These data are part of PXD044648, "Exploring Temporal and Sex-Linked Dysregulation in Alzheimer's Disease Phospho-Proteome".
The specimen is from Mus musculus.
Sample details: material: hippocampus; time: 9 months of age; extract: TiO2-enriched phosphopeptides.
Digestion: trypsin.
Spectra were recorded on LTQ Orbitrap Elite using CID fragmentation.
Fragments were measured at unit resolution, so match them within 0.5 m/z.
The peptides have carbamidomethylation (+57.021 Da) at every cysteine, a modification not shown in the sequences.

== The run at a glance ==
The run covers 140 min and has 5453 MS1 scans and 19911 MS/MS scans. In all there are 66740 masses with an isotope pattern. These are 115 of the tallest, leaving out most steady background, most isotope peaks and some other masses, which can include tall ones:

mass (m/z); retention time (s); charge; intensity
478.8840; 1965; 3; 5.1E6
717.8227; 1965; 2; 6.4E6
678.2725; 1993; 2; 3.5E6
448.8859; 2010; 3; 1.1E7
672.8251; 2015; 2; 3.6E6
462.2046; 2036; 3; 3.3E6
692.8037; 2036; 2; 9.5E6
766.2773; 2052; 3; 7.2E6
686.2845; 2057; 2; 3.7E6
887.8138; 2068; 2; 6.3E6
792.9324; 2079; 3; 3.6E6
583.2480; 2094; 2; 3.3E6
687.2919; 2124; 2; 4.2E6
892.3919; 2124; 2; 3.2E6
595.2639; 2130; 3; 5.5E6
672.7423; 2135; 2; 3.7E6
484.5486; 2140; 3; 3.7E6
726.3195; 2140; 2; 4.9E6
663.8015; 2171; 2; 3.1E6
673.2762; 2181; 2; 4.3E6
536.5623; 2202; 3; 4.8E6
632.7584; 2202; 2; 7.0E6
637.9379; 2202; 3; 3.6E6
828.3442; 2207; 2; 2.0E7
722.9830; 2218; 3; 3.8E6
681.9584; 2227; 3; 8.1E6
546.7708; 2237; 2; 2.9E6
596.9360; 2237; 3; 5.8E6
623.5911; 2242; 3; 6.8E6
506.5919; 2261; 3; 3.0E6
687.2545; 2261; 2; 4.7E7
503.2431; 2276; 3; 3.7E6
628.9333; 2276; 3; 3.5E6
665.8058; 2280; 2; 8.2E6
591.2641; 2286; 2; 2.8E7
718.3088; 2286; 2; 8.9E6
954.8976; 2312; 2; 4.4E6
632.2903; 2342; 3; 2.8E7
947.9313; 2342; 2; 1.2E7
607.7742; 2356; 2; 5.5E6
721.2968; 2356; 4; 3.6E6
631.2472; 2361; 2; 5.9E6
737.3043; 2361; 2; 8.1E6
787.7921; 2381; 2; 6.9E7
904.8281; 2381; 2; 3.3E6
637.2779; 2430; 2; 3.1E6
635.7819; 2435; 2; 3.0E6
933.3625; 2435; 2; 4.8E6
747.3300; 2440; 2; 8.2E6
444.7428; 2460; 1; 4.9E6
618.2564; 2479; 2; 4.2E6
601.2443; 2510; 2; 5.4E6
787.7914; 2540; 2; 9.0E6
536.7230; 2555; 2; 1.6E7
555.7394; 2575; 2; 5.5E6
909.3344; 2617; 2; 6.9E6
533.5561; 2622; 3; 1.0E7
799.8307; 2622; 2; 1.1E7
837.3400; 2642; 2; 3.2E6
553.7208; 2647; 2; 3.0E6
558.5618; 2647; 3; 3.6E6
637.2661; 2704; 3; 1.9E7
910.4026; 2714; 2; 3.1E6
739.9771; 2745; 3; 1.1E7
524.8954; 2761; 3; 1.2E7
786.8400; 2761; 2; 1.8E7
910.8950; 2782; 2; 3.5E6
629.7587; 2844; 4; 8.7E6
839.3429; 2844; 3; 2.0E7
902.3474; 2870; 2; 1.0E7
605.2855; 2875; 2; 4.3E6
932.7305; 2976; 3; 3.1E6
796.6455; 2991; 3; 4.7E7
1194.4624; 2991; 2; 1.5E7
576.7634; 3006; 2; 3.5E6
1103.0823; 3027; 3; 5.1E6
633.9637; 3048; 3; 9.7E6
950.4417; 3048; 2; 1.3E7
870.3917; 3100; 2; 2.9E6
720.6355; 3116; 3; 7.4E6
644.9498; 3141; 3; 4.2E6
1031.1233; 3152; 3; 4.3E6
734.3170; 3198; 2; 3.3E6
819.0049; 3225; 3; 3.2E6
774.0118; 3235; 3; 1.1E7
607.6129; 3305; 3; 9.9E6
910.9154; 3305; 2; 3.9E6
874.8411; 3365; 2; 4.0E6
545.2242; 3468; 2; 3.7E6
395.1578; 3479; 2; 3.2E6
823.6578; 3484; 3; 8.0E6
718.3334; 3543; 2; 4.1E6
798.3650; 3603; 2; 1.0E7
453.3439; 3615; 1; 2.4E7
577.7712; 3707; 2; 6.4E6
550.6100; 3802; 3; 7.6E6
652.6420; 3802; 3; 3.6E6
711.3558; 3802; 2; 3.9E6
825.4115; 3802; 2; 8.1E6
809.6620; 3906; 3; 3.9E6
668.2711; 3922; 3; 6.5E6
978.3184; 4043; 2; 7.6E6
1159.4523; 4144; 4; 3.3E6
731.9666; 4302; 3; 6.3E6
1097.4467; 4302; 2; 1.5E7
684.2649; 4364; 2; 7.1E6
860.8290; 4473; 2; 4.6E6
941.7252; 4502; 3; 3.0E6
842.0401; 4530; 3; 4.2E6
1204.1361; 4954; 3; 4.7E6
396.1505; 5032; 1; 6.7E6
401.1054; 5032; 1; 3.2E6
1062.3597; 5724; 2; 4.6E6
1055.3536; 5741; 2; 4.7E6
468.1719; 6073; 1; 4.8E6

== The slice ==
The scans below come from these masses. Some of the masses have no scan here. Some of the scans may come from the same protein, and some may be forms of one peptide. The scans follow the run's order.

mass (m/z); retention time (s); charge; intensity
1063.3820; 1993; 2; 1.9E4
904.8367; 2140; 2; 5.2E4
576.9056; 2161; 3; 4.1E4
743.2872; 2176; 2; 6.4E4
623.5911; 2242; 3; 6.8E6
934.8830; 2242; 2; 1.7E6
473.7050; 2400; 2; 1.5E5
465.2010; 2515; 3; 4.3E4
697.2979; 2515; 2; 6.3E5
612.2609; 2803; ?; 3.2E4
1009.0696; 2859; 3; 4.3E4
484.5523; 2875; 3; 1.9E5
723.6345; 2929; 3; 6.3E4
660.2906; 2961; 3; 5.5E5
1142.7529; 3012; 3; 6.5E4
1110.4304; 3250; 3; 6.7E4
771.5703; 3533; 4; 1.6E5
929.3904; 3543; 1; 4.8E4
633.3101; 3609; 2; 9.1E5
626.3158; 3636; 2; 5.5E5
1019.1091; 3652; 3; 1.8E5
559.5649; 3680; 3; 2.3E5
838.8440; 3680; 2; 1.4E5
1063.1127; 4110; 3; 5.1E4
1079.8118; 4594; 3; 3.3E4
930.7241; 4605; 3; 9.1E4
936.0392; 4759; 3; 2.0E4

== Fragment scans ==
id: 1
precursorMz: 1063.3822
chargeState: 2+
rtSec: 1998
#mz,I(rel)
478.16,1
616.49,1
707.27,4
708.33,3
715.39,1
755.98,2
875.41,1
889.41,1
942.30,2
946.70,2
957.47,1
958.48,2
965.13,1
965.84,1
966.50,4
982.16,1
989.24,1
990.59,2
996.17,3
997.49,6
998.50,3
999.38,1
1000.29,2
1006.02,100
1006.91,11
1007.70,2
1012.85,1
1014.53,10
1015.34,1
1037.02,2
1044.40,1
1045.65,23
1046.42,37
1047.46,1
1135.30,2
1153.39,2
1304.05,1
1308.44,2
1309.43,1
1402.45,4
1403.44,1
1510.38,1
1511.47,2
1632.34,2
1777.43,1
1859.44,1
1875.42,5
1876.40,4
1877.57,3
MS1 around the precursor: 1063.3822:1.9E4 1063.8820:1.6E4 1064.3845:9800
Matches:
1. QNGSNDSDRY(+79.97)SDNDEDSK - low
2. QNGSNDSDRYS(+79.97)DNDEDSK - low
From: Lamina-associated polypeptide 2, isoforms beta/delta/epsilon/gamma (Tmpo, Q61029)
Fragment assignments, assuming the first: 707.27 y6; 1402.45 b12-NH3; 1403.44 b12-NH3 iso1; 1875.42 b16-NH3; 1876.40 b16-NH3 iso1

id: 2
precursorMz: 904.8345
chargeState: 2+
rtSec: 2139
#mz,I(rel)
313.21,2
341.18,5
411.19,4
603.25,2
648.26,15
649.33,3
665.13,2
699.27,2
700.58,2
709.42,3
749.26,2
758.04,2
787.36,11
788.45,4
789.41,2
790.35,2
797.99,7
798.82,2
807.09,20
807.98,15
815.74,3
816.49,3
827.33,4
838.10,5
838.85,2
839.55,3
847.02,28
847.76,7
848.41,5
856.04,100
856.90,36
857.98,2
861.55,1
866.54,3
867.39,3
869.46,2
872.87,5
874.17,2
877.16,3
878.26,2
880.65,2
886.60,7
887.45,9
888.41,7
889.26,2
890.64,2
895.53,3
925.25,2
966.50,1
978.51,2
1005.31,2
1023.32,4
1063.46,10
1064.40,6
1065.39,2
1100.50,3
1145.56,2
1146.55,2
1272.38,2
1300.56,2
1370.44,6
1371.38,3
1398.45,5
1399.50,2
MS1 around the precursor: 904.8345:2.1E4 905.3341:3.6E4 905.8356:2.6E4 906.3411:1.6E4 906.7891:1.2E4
Matches:
1. SRS(+79.97)PGT(+79.97)PAGEGSGS(+79.97)PPK - moderate
2. S(+79.97)RSPGT(+79.97)PAGEGSGS(+79.97)PPK - very low
3. SRS(+79.97)PGT(+79.97)PAGEGS(+79.97)GSPPK - very low
From: Alpha-adducin (Add1, Q9QYC0)
Fragment assignments, assuming the first: 313.21 b3-H3PO4; 341.18 y3; 411.19 b3; 648.26 b6-H3PO4; 649.33 b6-H3PO4 iso1; 709.42 y7; 856.04 precursor-H3PO4²⁺; 877.16 y9-H2O; 1063.46 y11; 1064.40 y11 iso1; 1100.50 b10; 1300.56 y14-H3PO4; 1370.44 b14-H3PO4; 1371.38 b14-H3PO4 iso1; 1398.45 y14; 1399.50 y14 iso1

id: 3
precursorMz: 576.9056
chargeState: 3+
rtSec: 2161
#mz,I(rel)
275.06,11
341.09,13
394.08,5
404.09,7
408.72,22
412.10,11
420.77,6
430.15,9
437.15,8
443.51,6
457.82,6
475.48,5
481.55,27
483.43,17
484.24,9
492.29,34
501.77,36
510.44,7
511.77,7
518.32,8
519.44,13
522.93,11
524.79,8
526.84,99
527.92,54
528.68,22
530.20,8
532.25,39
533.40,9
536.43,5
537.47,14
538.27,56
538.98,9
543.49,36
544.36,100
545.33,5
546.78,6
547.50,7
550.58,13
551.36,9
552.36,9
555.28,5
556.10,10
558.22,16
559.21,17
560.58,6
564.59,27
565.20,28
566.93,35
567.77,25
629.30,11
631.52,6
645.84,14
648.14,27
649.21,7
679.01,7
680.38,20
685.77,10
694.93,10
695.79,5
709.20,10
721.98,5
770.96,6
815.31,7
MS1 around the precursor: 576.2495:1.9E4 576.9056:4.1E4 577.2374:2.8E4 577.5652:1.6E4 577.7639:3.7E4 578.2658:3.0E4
Matches:
1. SRS(+79.97)PGT(+79.97)PAGEGSGSPPK - moderate
2. S(+79.97)RSPGT(+79.97)PAGEGSGSPPK - very low
3. S(+79.97)RS(+79.97)PGTPAGEGSGSPPK - very low
From: Alpha-adducin (Add1, Q9QYC0)
Fragment assignments, assuming the first: 341.09 y3; 394.08 b3-NH3; 437.15 b9-H3PO4²⁺; 457.82 b8²⁺; 492.29 y11²⁺; 501.77 b10-H3PO4²⁺; 530.20 b11-H3PO4²⁺; 544.36 precursor-H3PO4³⁺; 550.58 b10²⁺; 555.28 y6-NH3; 565.20 b5; 629.30 y7; 645.84 b14-H3PO4²⁺

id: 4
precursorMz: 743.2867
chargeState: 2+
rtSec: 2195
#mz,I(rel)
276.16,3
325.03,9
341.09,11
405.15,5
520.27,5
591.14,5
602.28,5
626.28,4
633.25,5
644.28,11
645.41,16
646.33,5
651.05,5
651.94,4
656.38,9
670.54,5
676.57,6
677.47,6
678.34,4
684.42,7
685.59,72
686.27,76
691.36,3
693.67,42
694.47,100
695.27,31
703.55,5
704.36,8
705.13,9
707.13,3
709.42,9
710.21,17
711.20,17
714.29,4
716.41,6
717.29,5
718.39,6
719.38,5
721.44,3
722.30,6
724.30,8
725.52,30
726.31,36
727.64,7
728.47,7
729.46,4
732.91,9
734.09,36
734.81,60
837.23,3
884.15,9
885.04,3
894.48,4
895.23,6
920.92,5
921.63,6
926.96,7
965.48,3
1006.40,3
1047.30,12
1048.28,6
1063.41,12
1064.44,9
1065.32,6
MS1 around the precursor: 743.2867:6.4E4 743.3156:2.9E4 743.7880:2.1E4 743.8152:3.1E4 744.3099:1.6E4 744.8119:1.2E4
Matches:
1. S(+79.97)PGTPAGEGSGS(+79.97)PPK - moderate
2. SPGT(+79.97)PAGEGSGS(+79.97)PPK - very low
From: Alpha-adducin (Add1, Q9QYC0)
Fragment assignments, assuming the first: 325.03 b4-H3PO4; 341.09 y3; 405.15 b4-H2O; 520.27 b5; 591.14 b6; 691.36 y7-H2O; 694.47 precursor-H3PO4²⁺; 709.42 y7; 734.09 precursor-H2O²⁺; 895.23 y9; 965.48 y11-H3PO4; 1047.30 b12-H3PO4; 1048.28 b12-H3PO4 iso1; 1063.41 y11; 1064.44 y11 iso1

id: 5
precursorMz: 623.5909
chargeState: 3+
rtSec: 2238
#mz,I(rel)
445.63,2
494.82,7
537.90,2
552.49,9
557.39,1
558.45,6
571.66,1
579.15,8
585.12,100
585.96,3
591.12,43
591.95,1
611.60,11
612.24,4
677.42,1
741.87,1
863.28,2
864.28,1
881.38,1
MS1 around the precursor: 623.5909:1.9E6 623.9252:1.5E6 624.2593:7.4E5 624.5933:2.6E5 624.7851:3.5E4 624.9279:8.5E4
Matches:
1. EEQELHDIHST(+79.97)RS(+79.97)K - low
2. EEQELHDIHS(+79.97)TRS(+79.97)K - very low
3. EEQELHDIHS(+79.97)T(+79.97)RSK - very low
From: Neuronal membrane glycoprotein M6-a (Gpm6a, P35802)
Fragment assignments, assuming the first: 494.82 y7²⁺; 552.49 y8²⁺; 591.12 precursor-H3PO4³⁺; 611.60 y9-H2O²⁺; 863.28 b7-H2O; 864.28 b7-H2O iso1; 881.38 b7

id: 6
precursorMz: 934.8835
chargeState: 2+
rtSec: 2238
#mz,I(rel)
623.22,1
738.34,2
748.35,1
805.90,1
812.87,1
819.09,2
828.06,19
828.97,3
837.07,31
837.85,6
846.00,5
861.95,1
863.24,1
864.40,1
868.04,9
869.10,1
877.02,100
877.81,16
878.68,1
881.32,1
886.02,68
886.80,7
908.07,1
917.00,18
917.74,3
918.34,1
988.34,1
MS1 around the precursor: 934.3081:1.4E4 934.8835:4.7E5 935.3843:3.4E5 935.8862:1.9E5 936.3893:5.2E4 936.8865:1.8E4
Matches:
1. EEQELHDIHS(+79.97)TRS(+79.97)K - low
2. EEQELHDIHS(+79.97)T(+79.97)RSK - very low
3. EEQELHDIHST(+79.97)RS(+79.97)K - very low
From: Neuronal membrane glycoprotein M6-a (Gpm6a, P35802)
Fragment assignments, assuming the first: 886.02 precursor-H3PO4²⁺

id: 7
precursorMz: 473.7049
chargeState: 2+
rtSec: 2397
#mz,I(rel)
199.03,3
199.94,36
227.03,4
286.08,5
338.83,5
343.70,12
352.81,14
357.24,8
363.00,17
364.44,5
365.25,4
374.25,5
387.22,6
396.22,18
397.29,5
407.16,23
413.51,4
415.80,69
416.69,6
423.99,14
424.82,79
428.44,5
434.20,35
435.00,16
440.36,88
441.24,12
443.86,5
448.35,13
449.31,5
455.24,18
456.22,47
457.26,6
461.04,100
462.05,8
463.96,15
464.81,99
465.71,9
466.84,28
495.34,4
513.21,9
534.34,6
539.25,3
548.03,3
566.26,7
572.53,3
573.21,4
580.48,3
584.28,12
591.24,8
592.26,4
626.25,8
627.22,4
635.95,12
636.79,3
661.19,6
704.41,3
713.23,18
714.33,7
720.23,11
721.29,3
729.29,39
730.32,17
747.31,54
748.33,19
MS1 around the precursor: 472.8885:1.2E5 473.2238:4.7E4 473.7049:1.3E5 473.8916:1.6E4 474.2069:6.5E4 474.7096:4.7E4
Matches:
1. ERLNAYT(+79.97) - high
From: Neuronal membrane glycoprotein M6-a (Gpm6a, P35802)
Fragment assignments: 199.94 y1; 286.08 b2; 363.00 y2; 424.82 precursor-H3PO4²⁺; 434.20 y3; 464.81 precursor-H2O²⁺; 513.21 b4; 548.03 y4; 566.26 b5-H2O; 584.28 b5; 661.19 y5; 729.29 b6-H2O; 747.31 b6; 748.33 b6 iso1

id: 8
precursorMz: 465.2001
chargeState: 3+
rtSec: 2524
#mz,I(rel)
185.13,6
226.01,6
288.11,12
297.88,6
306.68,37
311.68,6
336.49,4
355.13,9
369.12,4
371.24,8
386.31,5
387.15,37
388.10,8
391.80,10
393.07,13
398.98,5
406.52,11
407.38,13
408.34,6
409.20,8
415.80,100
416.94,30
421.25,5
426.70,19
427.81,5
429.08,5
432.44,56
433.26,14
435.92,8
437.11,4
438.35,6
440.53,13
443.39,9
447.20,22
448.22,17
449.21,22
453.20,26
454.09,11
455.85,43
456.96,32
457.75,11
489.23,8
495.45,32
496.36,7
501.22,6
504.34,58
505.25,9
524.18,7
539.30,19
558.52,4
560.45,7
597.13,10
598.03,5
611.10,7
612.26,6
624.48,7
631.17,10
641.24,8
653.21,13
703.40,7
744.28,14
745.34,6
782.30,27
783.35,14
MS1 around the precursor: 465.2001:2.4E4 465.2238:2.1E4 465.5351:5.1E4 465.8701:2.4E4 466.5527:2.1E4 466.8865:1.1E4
Matches:
1. AEGEPQEES(+79.97)PLK - high
From: Bcl-2-associated transcription factor 1 (Bclaf1, Q8K019)
Fragment assignments: 306.68 b6²⁺; 369.12 b4-H2O; 371.24 b7²⁺; 387.15 b4; 388.10 b4 iso1; 391.80 y6²⁺; 426.70 b8-H2O²⁺; 432.44 precursor-H3PO4³⁺; 435.92 b8²⁺; 455.85 y7²⁺; 504.34 y8²⁺; 524.18 y4; 597.13 y10²⁺; 653.21 y5; 782.30 y6; 783.35 y6 iso1

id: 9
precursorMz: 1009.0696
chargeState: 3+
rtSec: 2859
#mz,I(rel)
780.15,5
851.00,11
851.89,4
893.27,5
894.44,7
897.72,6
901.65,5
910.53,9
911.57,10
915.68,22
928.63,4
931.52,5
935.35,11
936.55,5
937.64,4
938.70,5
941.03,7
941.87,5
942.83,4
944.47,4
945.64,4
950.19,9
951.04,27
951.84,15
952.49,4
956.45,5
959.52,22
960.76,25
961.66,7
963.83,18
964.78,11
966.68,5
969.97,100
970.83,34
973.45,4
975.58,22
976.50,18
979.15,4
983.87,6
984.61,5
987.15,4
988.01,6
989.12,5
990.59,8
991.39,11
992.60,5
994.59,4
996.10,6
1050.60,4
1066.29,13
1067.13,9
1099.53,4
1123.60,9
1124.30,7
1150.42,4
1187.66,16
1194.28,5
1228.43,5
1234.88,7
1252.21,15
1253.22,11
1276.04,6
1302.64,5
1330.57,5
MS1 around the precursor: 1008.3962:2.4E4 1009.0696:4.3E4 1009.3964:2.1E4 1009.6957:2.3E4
Matches:
1. SEEKPETVEEEDRAAEATEDQETS(+79.97)M(+15.99)S picked at isotope +2 - very low
2. SEEKPETVEEEDRAAEATEDQETSM(+15.99)S(+79.97) picked at isotope +2 - very low
3. SEEKPETVEEEDRAAEATEDQET(+79.97)SM(+15.99)S picked at isotope +2 - very low
From: Caytaxin (Atcay, Q8BHE3), if the peptide is right
Fragment assignments, assuming the first: 851.00 b15²⁺; 893.27 y7; 915.68 b16²⁺; 951.04 b17²⁺; 1066.29 b19²⁺; 1123.60 b20²⁺ or y9; 1187.66 b21²⁺; 1194.28 y10; 1252.21 b22²⁺

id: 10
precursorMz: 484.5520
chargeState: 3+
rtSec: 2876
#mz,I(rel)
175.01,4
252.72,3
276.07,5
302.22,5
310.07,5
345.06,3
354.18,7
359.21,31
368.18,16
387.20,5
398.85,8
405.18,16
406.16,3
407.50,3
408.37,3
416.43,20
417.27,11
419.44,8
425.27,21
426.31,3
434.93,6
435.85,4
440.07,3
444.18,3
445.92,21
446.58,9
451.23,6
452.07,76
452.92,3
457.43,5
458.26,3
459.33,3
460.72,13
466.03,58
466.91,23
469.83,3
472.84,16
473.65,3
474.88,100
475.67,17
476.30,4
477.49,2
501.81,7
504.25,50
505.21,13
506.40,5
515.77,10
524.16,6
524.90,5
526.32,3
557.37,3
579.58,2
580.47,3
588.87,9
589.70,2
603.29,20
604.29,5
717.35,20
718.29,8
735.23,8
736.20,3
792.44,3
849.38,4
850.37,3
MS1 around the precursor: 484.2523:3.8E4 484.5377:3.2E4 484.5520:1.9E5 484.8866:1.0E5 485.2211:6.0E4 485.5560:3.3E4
Matches:
1. SSHET(+79.97)LNVVEEK - very low
2. S(+79.97)SHETLNVVEEK - very low
3. SS(+79.97)HETLNVVEEK - very low
From: Band 4.1-like protein 2 (Epb41l2, O70318)
Fragment assignments, assuming the first: 175.01 b2; 276.07 y2; 359.21 y6²⁺; 368.18 b6²⁺; 387.20 y3-H2O; 405.18 y3; 406.16 y3 iso1; 425.27 b7²⁺; 452.07 precursor-H3PO4³⁺; 474.88 b8²⁺; 504.25 y4; 505.21 y4 iso1; 588.87 b10²⁺; 603.29 y5; 717.35 y6; 718.29 y6 iso1; 735.23 b6; 736.20 b6 iso1; 849.38 b7

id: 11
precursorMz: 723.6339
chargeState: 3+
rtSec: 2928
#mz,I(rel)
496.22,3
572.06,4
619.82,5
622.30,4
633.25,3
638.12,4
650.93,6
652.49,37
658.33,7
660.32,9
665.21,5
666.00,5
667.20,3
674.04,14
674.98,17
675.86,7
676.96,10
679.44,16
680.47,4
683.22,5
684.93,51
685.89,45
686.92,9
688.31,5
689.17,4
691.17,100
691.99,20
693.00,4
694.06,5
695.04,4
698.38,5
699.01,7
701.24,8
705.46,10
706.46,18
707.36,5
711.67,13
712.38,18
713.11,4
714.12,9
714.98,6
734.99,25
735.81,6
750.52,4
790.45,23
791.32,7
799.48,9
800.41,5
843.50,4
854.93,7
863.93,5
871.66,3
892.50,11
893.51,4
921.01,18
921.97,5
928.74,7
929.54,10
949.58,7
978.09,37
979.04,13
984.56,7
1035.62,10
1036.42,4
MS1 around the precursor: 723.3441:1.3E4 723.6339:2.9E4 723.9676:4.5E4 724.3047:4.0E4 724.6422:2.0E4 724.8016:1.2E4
Matches:
1. VDGGGGEEPAGS(+79.97)FEDAEGPRR - very high
From: Potassium/sodium hyperpolarization-activated cyclic nucleotide-gated channel 1 (Hcn1, O88704)
Fragment assignments: 622.30 y10²⁺; 652.49 y19³⁺; 691.17 precursor-H3PO4³⁺; 701.24 b8; 734.99 y13²⁺; 790.45 y14-H2O²⁺; 799.48 y14²⁺; 863.93 y15²⁺; 892.50 y16²⁺; 921.01 y17²⁺; 929.54 y8; 978.09 y19²⁺; 1035.62 y20²⁺

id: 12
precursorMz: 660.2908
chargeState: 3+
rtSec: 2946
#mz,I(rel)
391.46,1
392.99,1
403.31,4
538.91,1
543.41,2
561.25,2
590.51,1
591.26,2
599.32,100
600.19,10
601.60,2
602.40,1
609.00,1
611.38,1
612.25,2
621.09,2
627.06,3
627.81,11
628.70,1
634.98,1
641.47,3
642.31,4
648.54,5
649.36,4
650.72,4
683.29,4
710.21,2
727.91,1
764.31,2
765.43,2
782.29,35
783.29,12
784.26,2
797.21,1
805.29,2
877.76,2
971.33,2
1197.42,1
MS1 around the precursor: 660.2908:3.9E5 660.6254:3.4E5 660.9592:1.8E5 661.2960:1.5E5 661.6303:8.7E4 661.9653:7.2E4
Matches:
1. SPPDQSAVPNT(+79.97)PPST(+79.97)PVK - low
2. SPPDQSAVPNT(+79.97)PPS(+79.97)TPVK - very low
From: Alpha-adducin (Add1, Q9QYC0)
Fragment assignments, assuming the first: 403.31 y7²⁺; 599.32 y10²⁺; 612.25 b6; 627.81 precursor-H3PO4³⁺; 683.29 b7; 764.31 b8-H2O; 782.29 b8; 783.29 b8 iso1

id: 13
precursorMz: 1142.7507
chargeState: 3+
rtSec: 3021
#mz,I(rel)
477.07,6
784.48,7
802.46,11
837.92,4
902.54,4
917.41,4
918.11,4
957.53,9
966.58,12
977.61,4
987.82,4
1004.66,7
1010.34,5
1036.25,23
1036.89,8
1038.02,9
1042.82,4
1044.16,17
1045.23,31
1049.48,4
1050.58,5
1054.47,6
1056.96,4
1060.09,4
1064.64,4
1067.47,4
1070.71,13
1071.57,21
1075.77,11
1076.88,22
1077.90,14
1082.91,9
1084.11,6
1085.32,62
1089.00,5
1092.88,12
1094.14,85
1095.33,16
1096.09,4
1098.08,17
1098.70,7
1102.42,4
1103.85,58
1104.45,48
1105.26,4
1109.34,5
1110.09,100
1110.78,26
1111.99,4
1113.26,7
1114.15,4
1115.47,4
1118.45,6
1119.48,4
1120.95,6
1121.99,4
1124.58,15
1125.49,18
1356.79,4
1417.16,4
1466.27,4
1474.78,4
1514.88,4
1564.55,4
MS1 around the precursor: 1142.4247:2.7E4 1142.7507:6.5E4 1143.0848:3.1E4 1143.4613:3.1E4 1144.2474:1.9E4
Matches:
1. T(+79.97)PTPLM(+15.99)ANDSTETS(+79.97)EAGEEEEDHEGDSENK picked at isotope +1 - very low
2. TPTPLM(+15.99)ANDS(+79.97)TETS(+79.97)EAGEEEEDHEGDSENK picked at isotope +1 - very low
3. T(+79.97)PTPLM(+15.99)ANDSTET(+79.97)SEAGEEEEDHEGDSENK picked at isotope +1 - very low
4. TPT(+79.97)PLM(+15.99)ANDSTETS(+79.97)EAGEEEEDHEGDSENK picked at isotope +1 - very low
From: Synaptic vesicle membrane protein VAT-1 homolog-like (Vat1l, Q80TB8), if the peptide is right
Fragment assignments, assuming the first: 802.46 y14²⁺; 837.92 y15²⁺; 902.54 y16²⁺; 1036.25 y18²⁺; 1085.32 b20-H3PO4²⁺; 1102.42 y20-H3PO4²⁺; 1110.09 precursor-H3PO4³⁺; 1124.58 b10

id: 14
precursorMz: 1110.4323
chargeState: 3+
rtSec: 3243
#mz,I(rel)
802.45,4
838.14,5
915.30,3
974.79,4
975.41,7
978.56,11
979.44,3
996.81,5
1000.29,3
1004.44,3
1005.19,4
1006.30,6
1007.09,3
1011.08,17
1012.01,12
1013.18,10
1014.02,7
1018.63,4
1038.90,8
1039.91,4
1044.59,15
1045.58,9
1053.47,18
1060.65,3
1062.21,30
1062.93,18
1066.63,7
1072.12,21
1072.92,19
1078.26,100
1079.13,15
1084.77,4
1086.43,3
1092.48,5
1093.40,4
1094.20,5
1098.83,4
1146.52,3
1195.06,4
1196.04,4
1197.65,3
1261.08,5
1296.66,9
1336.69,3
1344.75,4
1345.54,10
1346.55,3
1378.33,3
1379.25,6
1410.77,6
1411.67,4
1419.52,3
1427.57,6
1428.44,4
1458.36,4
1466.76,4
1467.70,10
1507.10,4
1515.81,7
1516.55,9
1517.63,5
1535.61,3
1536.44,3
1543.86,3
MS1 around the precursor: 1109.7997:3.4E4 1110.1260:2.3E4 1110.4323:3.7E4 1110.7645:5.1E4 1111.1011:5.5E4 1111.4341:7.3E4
Matches:
1. TPTPLMANDS(+79.97)TETSEAGEEEEDHEGDSENK - very low
2. T(+79.97)PTPLMANDSTETSEAGEEEEDHEGDSENK - very low
3. TPTPLMANDST(+79.97)ETSEAGEEEEDHEGDSENK - very low
4. TPTPLMANDSTETS(+79.97)EAGEEEEDHEGDSENK - very low
From: Synaptic vesicle membrane protein VAT-1 homolog-like (Vat1l, Q80TB8), if the peptide is right
Fragment assignments, assuming the first: 915.30 y8; 978.56 y26³⁺; 1011.08 y27³⁺; 1044.59 y28³⁺; 1078.26 precursor-H3PO4³⁺; 1195.06 y21²⁺; 1378.33 b26-H3PO4²⁺; 1515.81 y27²⁺

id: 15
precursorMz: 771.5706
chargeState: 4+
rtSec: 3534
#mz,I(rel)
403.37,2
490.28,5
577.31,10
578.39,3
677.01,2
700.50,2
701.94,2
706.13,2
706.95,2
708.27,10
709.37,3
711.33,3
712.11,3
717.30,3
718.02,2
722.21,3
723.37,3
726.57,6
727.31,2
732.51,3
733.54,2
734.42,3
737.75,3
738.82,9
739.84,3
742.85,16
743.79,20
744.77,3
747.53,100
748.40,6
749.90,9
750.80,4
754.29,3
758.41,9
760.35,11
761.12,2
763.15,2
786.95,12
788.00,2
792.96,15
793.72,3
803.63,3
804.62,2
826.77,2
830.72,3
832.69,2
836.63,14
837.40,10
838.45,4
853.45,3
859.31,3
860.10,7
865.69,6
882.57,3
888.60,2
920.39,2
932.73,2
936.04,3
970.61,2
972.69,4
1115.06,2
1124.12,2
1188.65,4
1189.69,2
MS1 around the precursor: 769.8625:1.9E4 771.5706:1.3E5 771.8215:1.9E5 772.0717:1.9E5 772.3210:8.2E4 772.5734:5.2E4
Matches:
1. T(+79.97)PEGRAS(+79.97)PALGSGHHDGSGDSLEMSSLDR - high
2. TPEGRAS(+79.97)PALGS(+79.97)GHHDGSGDSLEMSSLDR - very low
From: Mitochondrial import receptor subunit TOM70 (Tomm70, Q9CZW5)
Fragment assignments, assuming the first: 403.37 y3; 490.28 y4; 577.31 y5; 578.39 y5 iso1; 708.27 y6; 709.37 y6 iso1; 747.53 precursor-H3PO4⁴⁺; 749.90 b22³⁺; 760.35 b23-H3PO4³⁺; 792.96 b23³⁺; 836.63 b24³⁺; 859.31 b7; 1124.12 b22²⁺

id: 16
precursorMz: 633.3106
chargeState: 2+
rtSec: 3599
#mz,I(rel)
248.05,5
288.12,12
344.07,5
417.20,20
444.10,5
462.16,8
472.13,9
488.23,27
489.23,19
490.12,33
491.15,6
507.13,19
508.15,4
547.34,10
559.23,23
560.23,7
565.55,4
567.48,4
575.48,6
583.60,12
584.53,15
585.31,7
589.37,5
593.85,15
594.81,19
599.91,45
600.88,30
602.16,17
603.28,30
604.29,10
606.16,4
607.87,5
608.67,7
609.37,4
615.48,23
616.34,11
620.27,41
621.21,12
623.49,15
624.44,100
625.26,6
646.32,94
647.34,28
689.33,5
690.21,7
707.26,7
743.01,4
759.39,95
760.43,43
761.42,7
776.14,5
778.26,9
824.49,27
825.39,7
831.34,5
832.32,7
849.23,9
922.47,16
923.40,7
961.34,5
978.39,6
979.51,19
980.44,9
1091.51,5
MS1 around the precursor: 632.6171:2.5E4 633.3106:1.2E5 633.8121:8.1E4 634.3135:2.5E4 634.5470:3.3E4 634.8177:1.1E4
Matches:
1. DGNGYISAAELR - very high
From: Calmodulin-1 (Calm1, P0DP26)
Fragment assignments: 288.12 y2; 344.07 b4; 417.20 y3; 488.23 y4; 490.12 b5-NH3 or y9²⁺; 507.13 b5; 508.15 b5 iso1; 547.34 y10²⁺; 559.23 y5; 560.23 y5 iso1; 602.16 b6-H2O; 603.28 b6-NH3; 604.29 b6-NH3 iso1; 620.27 b6; 621.21 b6 iso1; 624.44 precursor-H2O²⁺; 646.32 y6; 647.34 y6 iso1; 689.33 b7-H2O; 690.21 b7-NH3; 707.26 b7; 759.39 y7; 760.43 y7 iso1; 778.26 b8; 831.34 b9-H2O; 832.32 b9-NH3; 849.23 b9; 922.47 y8; 923.40 y8 iso1; 961.34 b10-NH3; 978.39 b10; 979.51 y9; 980.44 y9 iso1; 1091.51 b11

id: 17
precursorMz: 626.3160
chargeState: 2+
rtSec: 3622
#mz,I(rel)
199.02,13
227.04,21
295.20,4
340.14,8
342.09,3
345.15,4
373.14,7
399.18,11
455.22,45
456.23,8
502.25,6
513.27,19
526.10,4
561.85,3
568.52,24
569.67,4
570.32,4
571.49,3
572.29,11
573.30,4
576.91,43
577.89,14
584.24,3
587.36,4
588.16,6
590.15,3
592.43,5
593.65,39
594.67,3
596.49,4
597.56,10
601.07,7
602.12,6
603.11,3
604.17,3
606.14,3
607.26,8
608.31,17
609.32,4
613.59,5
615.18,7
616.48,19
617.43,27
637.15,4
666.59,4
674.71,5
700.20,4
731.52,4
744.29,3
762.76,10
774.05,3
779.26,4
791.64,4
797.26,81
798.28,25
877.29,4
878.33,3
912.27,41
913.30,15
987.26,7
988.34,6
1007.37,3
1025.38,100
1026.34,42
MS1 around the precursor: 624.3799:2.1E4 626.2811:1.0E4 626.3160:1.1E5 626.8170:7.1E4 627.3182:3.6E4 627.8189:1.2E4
Matches:
1. LLLDPSST(+79.97)PTK - high
2. LLLDPSS(+79.97)TPTK - very low
From: Ragulator complex protein LAMTOR1 (Lamtor1, Q9CQ22)
Fragment assignments, assuming the first: 199.02 a2; 227.04 b2; 340.14 b3; 345.15 y3; 399.18 y7²⁺; 455.22 b4; 456.23 b4 iso1; 513.27 y9²⁺; 526.10 y4; 576.91 precursor-H3PO4²⁺; 617.43 precursor-H2O²⁺; 700.20 y6; 779.26 y7-H2O; 797.26 y7; 798.28 y7 iso1; 912.27 y8; 913.30 y8 iso1; 1025.38 y9; 1026.34 y9 iso1

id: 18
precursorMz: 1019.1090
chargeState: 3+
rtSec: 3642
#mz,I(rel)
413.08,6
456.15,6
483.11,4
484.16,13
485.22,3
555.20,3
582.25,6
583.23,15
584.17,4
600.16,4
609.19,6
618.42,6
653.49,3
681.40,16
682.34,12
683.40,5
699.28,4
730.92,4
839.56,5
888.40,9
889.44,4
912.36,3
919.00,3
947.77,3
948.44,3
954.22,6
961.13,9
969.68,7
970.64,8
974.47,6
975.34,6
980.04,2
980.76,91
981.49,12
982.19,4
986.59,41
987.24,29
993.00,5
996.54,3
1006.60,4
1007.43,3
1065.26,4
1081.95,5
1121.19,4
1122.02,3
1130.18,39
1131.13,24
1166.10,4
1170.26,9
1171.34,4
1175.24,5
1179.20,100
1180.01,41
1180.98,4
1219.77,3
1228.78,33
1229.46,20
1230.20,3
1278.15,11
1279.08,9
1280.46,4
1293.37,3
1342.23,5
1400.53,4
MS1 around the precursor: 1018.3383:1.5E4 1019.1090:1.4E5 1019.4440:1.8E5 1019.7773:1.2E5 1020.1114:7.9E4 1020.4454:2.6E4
Matches: unidentified

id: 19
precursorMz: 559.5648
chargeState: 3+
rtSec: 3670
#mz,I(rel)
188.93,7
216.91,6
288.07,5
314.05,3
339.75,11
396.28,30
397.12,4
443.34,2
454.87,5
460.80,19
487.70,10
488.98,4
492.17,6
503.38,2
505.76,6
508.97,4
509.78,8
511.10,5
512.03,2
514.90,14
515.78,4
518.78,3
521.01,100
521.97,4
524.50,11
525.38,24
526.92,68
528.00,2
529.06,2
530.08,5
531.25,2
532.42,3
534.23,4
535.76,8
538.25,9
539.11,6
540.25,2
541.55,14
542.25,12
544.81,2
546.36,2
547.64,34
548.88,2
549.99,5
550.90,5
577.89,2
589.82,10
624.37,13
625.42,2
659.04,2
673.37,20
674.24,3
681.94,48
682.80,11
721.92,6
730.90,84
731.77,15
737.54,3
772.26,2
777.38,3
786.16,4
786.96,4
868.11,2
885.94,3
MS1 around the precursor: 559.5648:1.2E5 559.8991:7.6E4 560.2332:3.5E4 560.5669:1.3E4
Matches:
1. DTDS(+79.97)EEEIREAFR - very high
From: Calmodulin-1 (Calm1, P0DP26) (or a close relative)
Fragment assignments: 339.75 y5²⁺; 396.28 y6²⁺; 460.80 y7²⁺; 487.70 y11³⁺; 525.38 y8²⁺; 526.92 precursor-H3PO4³⁺; 530.08 b5-H3PO4; 531.25 b5-H3PO4 iso1; 589.82 y9²⁺; 624.37 y10-H3PO4²⁺; 673.37 y10²⁺; 681.94 y11-H3PO4²⁺; 730.90 y11²⁺

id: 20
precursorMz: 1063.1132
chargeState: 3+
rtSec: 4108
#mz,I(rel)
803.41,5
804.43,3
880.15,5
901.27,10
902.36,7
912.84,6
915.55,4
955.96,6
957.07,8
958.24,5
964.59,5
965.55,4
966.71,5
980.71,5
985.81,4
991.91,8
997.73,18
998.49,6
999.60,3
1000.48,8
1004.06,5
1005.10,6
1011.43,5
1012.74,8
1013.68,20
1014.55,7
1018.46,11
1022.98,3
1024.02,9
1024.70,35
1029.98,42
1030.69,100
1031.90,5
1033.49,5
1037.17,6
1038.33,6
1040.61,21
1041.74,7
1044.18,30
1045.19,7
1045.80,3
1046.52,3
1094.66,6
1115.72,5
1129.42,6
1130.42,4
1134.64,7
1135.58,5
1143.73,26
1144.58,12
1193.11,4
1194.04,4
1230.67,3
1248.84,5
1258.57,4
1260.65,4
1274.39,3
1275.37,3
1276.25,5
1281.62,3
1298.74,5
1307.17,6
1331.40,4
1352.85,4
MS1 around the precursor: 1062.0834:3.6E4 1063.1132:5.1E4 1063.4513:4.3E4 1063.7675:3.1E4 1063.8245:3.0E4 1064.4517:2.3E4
Matches:
1. KYS(+79.97)DVEVPASVTGHSFASDGDSGTCS(+79.97)PLR picked at isotope +1 - low
2. KYS(+79.97)DVEVPASVTGHSFASDGDS(+79.97)GTCSPLR picked at isotope +1 - very low
3. KYS(+79.97)DVEVPASVTGHSFASDGDSGT(+79.97)CSPLR picked at isotope +1 - very low
From: Alpha-adducin (Add1, Q9QYC0), if the peptide is right
Fragment assignments, assuming the first: 803.41 b7-H3PO4; 804.43 b7-H3PO4 iso1; 901.27 b7; 902.36 b7 iso1; 1129.42 y10; 1130.42 y10 iso1; 1143.73 y22²⁺; 1331.40 y12

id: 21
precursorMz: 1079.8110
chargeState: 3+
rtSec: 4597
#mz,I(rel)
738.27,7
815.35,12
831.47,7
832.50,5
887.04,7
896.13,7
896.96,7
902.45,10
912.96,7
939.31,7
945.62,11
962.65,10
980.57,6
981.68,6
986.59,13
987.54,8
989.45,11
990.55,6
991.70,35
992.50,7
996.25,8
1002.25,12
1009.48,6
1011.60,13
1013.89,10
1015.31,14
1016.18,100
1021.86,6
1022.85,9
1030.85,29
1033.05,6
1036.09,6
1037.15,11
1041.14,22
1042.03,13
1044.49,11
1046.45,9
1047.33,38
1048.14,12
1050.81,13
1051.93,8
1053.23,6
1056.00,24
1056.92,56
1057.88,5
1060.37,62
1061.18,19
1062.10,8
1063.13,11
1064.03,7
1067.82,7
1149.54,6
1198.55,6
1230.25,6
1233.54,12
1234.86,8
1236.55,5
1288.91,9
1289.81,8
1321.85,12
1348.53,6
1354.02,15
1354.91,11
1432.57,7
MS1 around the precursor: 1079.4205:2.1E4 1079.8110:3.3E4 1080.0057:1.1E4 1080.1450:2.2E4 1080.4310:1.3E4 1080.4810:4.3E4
Matches:
1. TVPS(+79.97)PPIS(+79.97)PQALVEGENDEQSSPDQVSAAK - low
2. T(+79.97)VPSPPIS(+79.97)PQALVEGENDEQSSPDQVSAAK - very low
3. T(+79.97)VPS(+79.97)PPISPQALVEGENDEQSSPDQVSAAK - very low
From: E3 ubiquitin-protein ligase UBR4 (Ubr4, A2AN08)
Fragment assignments, assuming the first: 815.35 y8; 831.47 y16²⁺; 896.13 y17²⁺; 902.45 y9; 939.31 b8; 945.62 y18²⁺; 989.45 y10; 990.55 y10 iso1; 1002.25 y19²⁺; 1047.33 precursor-H3PO4³⁺; 1233.54 y23²⁺; 1348.53 b12

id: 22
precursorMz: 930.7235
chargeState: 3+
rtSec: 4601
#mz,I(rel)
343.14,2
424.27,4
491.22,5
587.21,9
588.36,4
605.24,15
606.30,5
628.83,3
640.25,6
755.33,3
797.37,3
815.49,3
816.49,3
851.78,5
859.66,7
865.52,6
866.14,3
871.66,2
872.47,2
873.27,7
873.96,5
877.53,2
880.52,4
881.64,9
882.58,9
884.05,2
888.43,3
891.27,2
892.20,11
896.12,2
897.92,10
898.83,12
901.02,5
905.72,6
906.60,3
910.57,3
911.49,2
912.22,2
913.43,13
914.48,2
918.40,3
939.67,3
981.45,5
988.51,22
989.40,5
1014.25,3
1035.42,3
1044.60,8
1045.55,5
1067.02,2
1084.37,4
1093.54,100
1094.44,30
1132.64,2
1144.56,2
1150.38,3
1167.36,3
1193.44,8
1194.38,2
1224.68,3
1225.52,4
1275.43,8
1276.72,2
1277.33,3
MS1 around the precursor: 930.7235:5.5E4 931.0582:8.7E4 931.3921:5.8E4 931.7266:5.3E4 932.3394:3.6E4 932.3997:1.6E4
Matches:
1. GAIYSIPISEDGGGGS(+79.97)ST(+79.97)PEDPAEAPR - very low
2. GAIYSIPISEDGGGGS(+79.97)S(+79.97)TPEDPAEAPR - very low
3. GAIYSIPIS(+79.97)EDGGGGSST(+79.97)PEDPAEAPR - very low
4. GAIYSIPISEDGGGGSS(+79.97)T(+79.97)PEDPAEAPR - very low
From: Brevican core protein (Bcan, Q61361), if the peptide is right
Fragment assignments, assuming the first: 343.14 y3; 587.21 b6-H2O; 588.36 b6-H2O iso1; 605.24 b6; 606.30 b6 iso1; 640.25 y6; 755.33 y7; 797.37 b8-H2O; 815.49 b8; 897.92 precursor-H3PO4³⁺; 981.45 y9; 988.51 y19²⁺; 1093.54 y21²⁺; 1193.44 y23²⁺; 1275.43 y24²⁺

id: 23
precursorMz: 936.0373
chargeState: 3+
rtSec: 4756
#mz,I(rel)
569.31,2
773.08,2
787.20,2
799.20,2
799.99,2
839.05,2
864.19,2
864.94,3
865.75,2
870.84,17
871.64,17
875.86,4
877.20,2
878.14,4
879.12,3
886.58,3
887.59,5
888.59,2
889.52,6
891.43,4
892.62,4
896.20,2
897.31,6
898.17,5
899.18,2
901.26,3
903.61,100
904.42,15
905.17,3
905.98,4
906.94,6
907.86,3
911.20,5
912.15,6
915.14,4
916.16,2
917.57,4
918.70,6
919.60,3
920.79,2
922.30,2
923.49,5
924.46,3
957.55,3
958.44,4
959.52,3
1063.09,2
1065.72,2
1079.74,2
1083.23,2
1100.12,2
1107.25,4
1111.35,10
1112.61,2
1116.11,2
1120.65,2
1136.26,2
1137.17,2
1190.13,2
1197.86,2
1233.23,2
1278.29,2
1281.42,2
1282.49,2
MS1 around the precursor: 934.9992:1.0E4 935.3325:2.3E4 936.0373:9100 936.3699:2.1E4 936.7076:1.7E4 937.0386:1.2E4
Matches:
1. GRADGDWDDQEVLDYFS(+79.97)DKES(+79.97)AK - low
2. GRADGDWDDQEVLDY(+79.97)FSDKES(+79.97)AK - very low
3. GRADGDWDDQEVLDY(+79.97)FS(+79.97)DKESAK - very low
From: Bcl-2-associated transcription factor 1 (Bclaf1, Q8K019)
Fragment assignments, assuming the first: 903.61 precursor-H3PO4³⁺

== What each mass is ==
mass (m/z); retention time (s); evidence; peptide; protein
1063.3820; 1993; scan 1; QNGSNDSDRY(+79.97)SDNDEDSK (site uncertain); Tmpo
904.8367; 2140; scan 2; SRS(+79.97)PGT(+79.97)PAGEGSGS(+79.97)PPK (site uncertain); Add1
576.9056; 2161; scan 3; SRS(+79.97)PGT(+79.97)PAGEGSGSPPK (site uncertain); Add1
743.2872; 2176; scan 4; S(+79.97)PGTPAGEGSGS(+79.97)PPK (site uncertain); Add1
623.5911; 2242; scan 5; EEQELHDIHST(+79.97)RS(+79.97)K (site uncertain); Gpm6a
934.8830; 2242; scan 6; EEQELHDIHS(+79.97)TRS(+79.97)K (site uncertain); Gpm6a
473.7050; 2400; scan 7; ERLNAYT(+79.97); Gpm6a
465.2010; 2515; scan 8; AEGEPQEES(+79.97)PLK; Bclaf1
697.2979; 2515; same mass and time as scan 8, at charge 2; AEGEPQEES(+79.97)PLK; Bclaf1
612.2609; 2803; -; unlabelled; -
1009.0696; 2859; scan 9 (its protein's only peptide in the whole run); SEEKPETVEEEDRAAEATEDQETS(+79.97)M(+15.99)S picked at isotope +2 (only a guess); Atcay, if the peptide is right (rests on one peptide)
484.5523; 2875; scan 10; SSHET(+79.97)LNVVEEK (site uncertain); Epb41l2
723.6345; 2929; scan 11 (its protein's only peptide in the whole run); VDGGGGEEPAGS(+79.97)FEDAEGPRR; Hcn1 (rests on one peptide)
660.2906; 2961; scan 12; SPPDQSAVPNT(+79.97)PPST(+79.97)PVK (site uncertain); Add1
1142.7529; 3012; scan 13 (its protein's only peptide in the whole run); T(+79.97)PTPLM(+15.99)ANDSTETS(+79.97)EAGEEEEDHEGDSENK picked at isotope +1 (only a guess); Vat1l, if the peptide is right (rests on one peptide)
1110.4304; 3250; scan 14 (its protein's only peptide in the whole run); TPTPLMANDS(+79.97)TETSEAGEEEEDHEGDSENK (only a guess); Vat1l, if the peptide is right (rests on one peptide)
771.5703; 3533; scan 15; T(+79.97)PEGRAS(+79.97)PALGSGHHDGSGDSLEMSSLDR (site uncertain); Tomm70
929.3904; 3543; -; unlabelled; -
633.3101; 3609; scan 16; DGNGYISAAELR; Calm1
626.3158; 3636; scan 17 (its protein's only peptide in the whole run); LLLDPSST(+79.97)PTK (site uncertain); Lamtor1 (rests on one peptide)
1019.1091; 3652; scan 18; unlabelled; -
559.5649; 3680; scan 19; DTDS(+79.97)EEEIREAFR; Calm1 (or a close relative)
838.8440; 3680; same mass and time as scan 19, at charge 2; DTDS(+79.97)EEEIREAFR; Calm1 (or a close relative)
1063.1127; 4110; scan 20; KYS(+79.97)DVEVPASVTGHSFASDGDSGTCS(+79.97)PLR picked at isotope +1 (uncertain); Add1, if the peptide is right
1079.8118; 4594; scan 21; TVPS(+79.97)PPIS(+79.97)PQALVEGENDEQSSPDQVSAAK (site uncertain); Ubr4
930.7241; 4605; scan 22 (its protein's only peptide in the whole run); GAIYSIPISEDGGGGS(+79.97)ST(+79.97)PEDPAEAPR (only a guess); Bcan, if the peptide is right (rests on one peptide)
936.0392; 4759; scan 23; GRADGDWDDQEVLDYFS(+79.97)DKES(+79.97)AK (site uncertain); Bclaf1

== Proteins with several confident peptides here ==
- Scans 2, 3, 4 and 12: 3 peptides of Alpha-adducin (Add1, Q9QYC0). These scans cover residues 353-369 and 600-617 of its 735 residues. Scan 20 may belong here too.
- Scans 5, 6 and 7: 2 peptides of Neuronal membrane glycoprotein M6-a (Gpm6a, P35802). These scans cover residues 258-278 of its 278 residues.
- Scans 8 and 23: 2 peptides of Bcl-2-associated transcription factor 1 (Bclaf1, Q8K019). These scans cover residues 169-180 and 367-389 of its 919 residues.
- Scans 16 and 19: 2 peptides of Calmodulin-1 (Calm1, P0DP26). These scans cover residues 79-91 and 96-107 of its 149 residues. 1 of the peptides could also come from a close relative.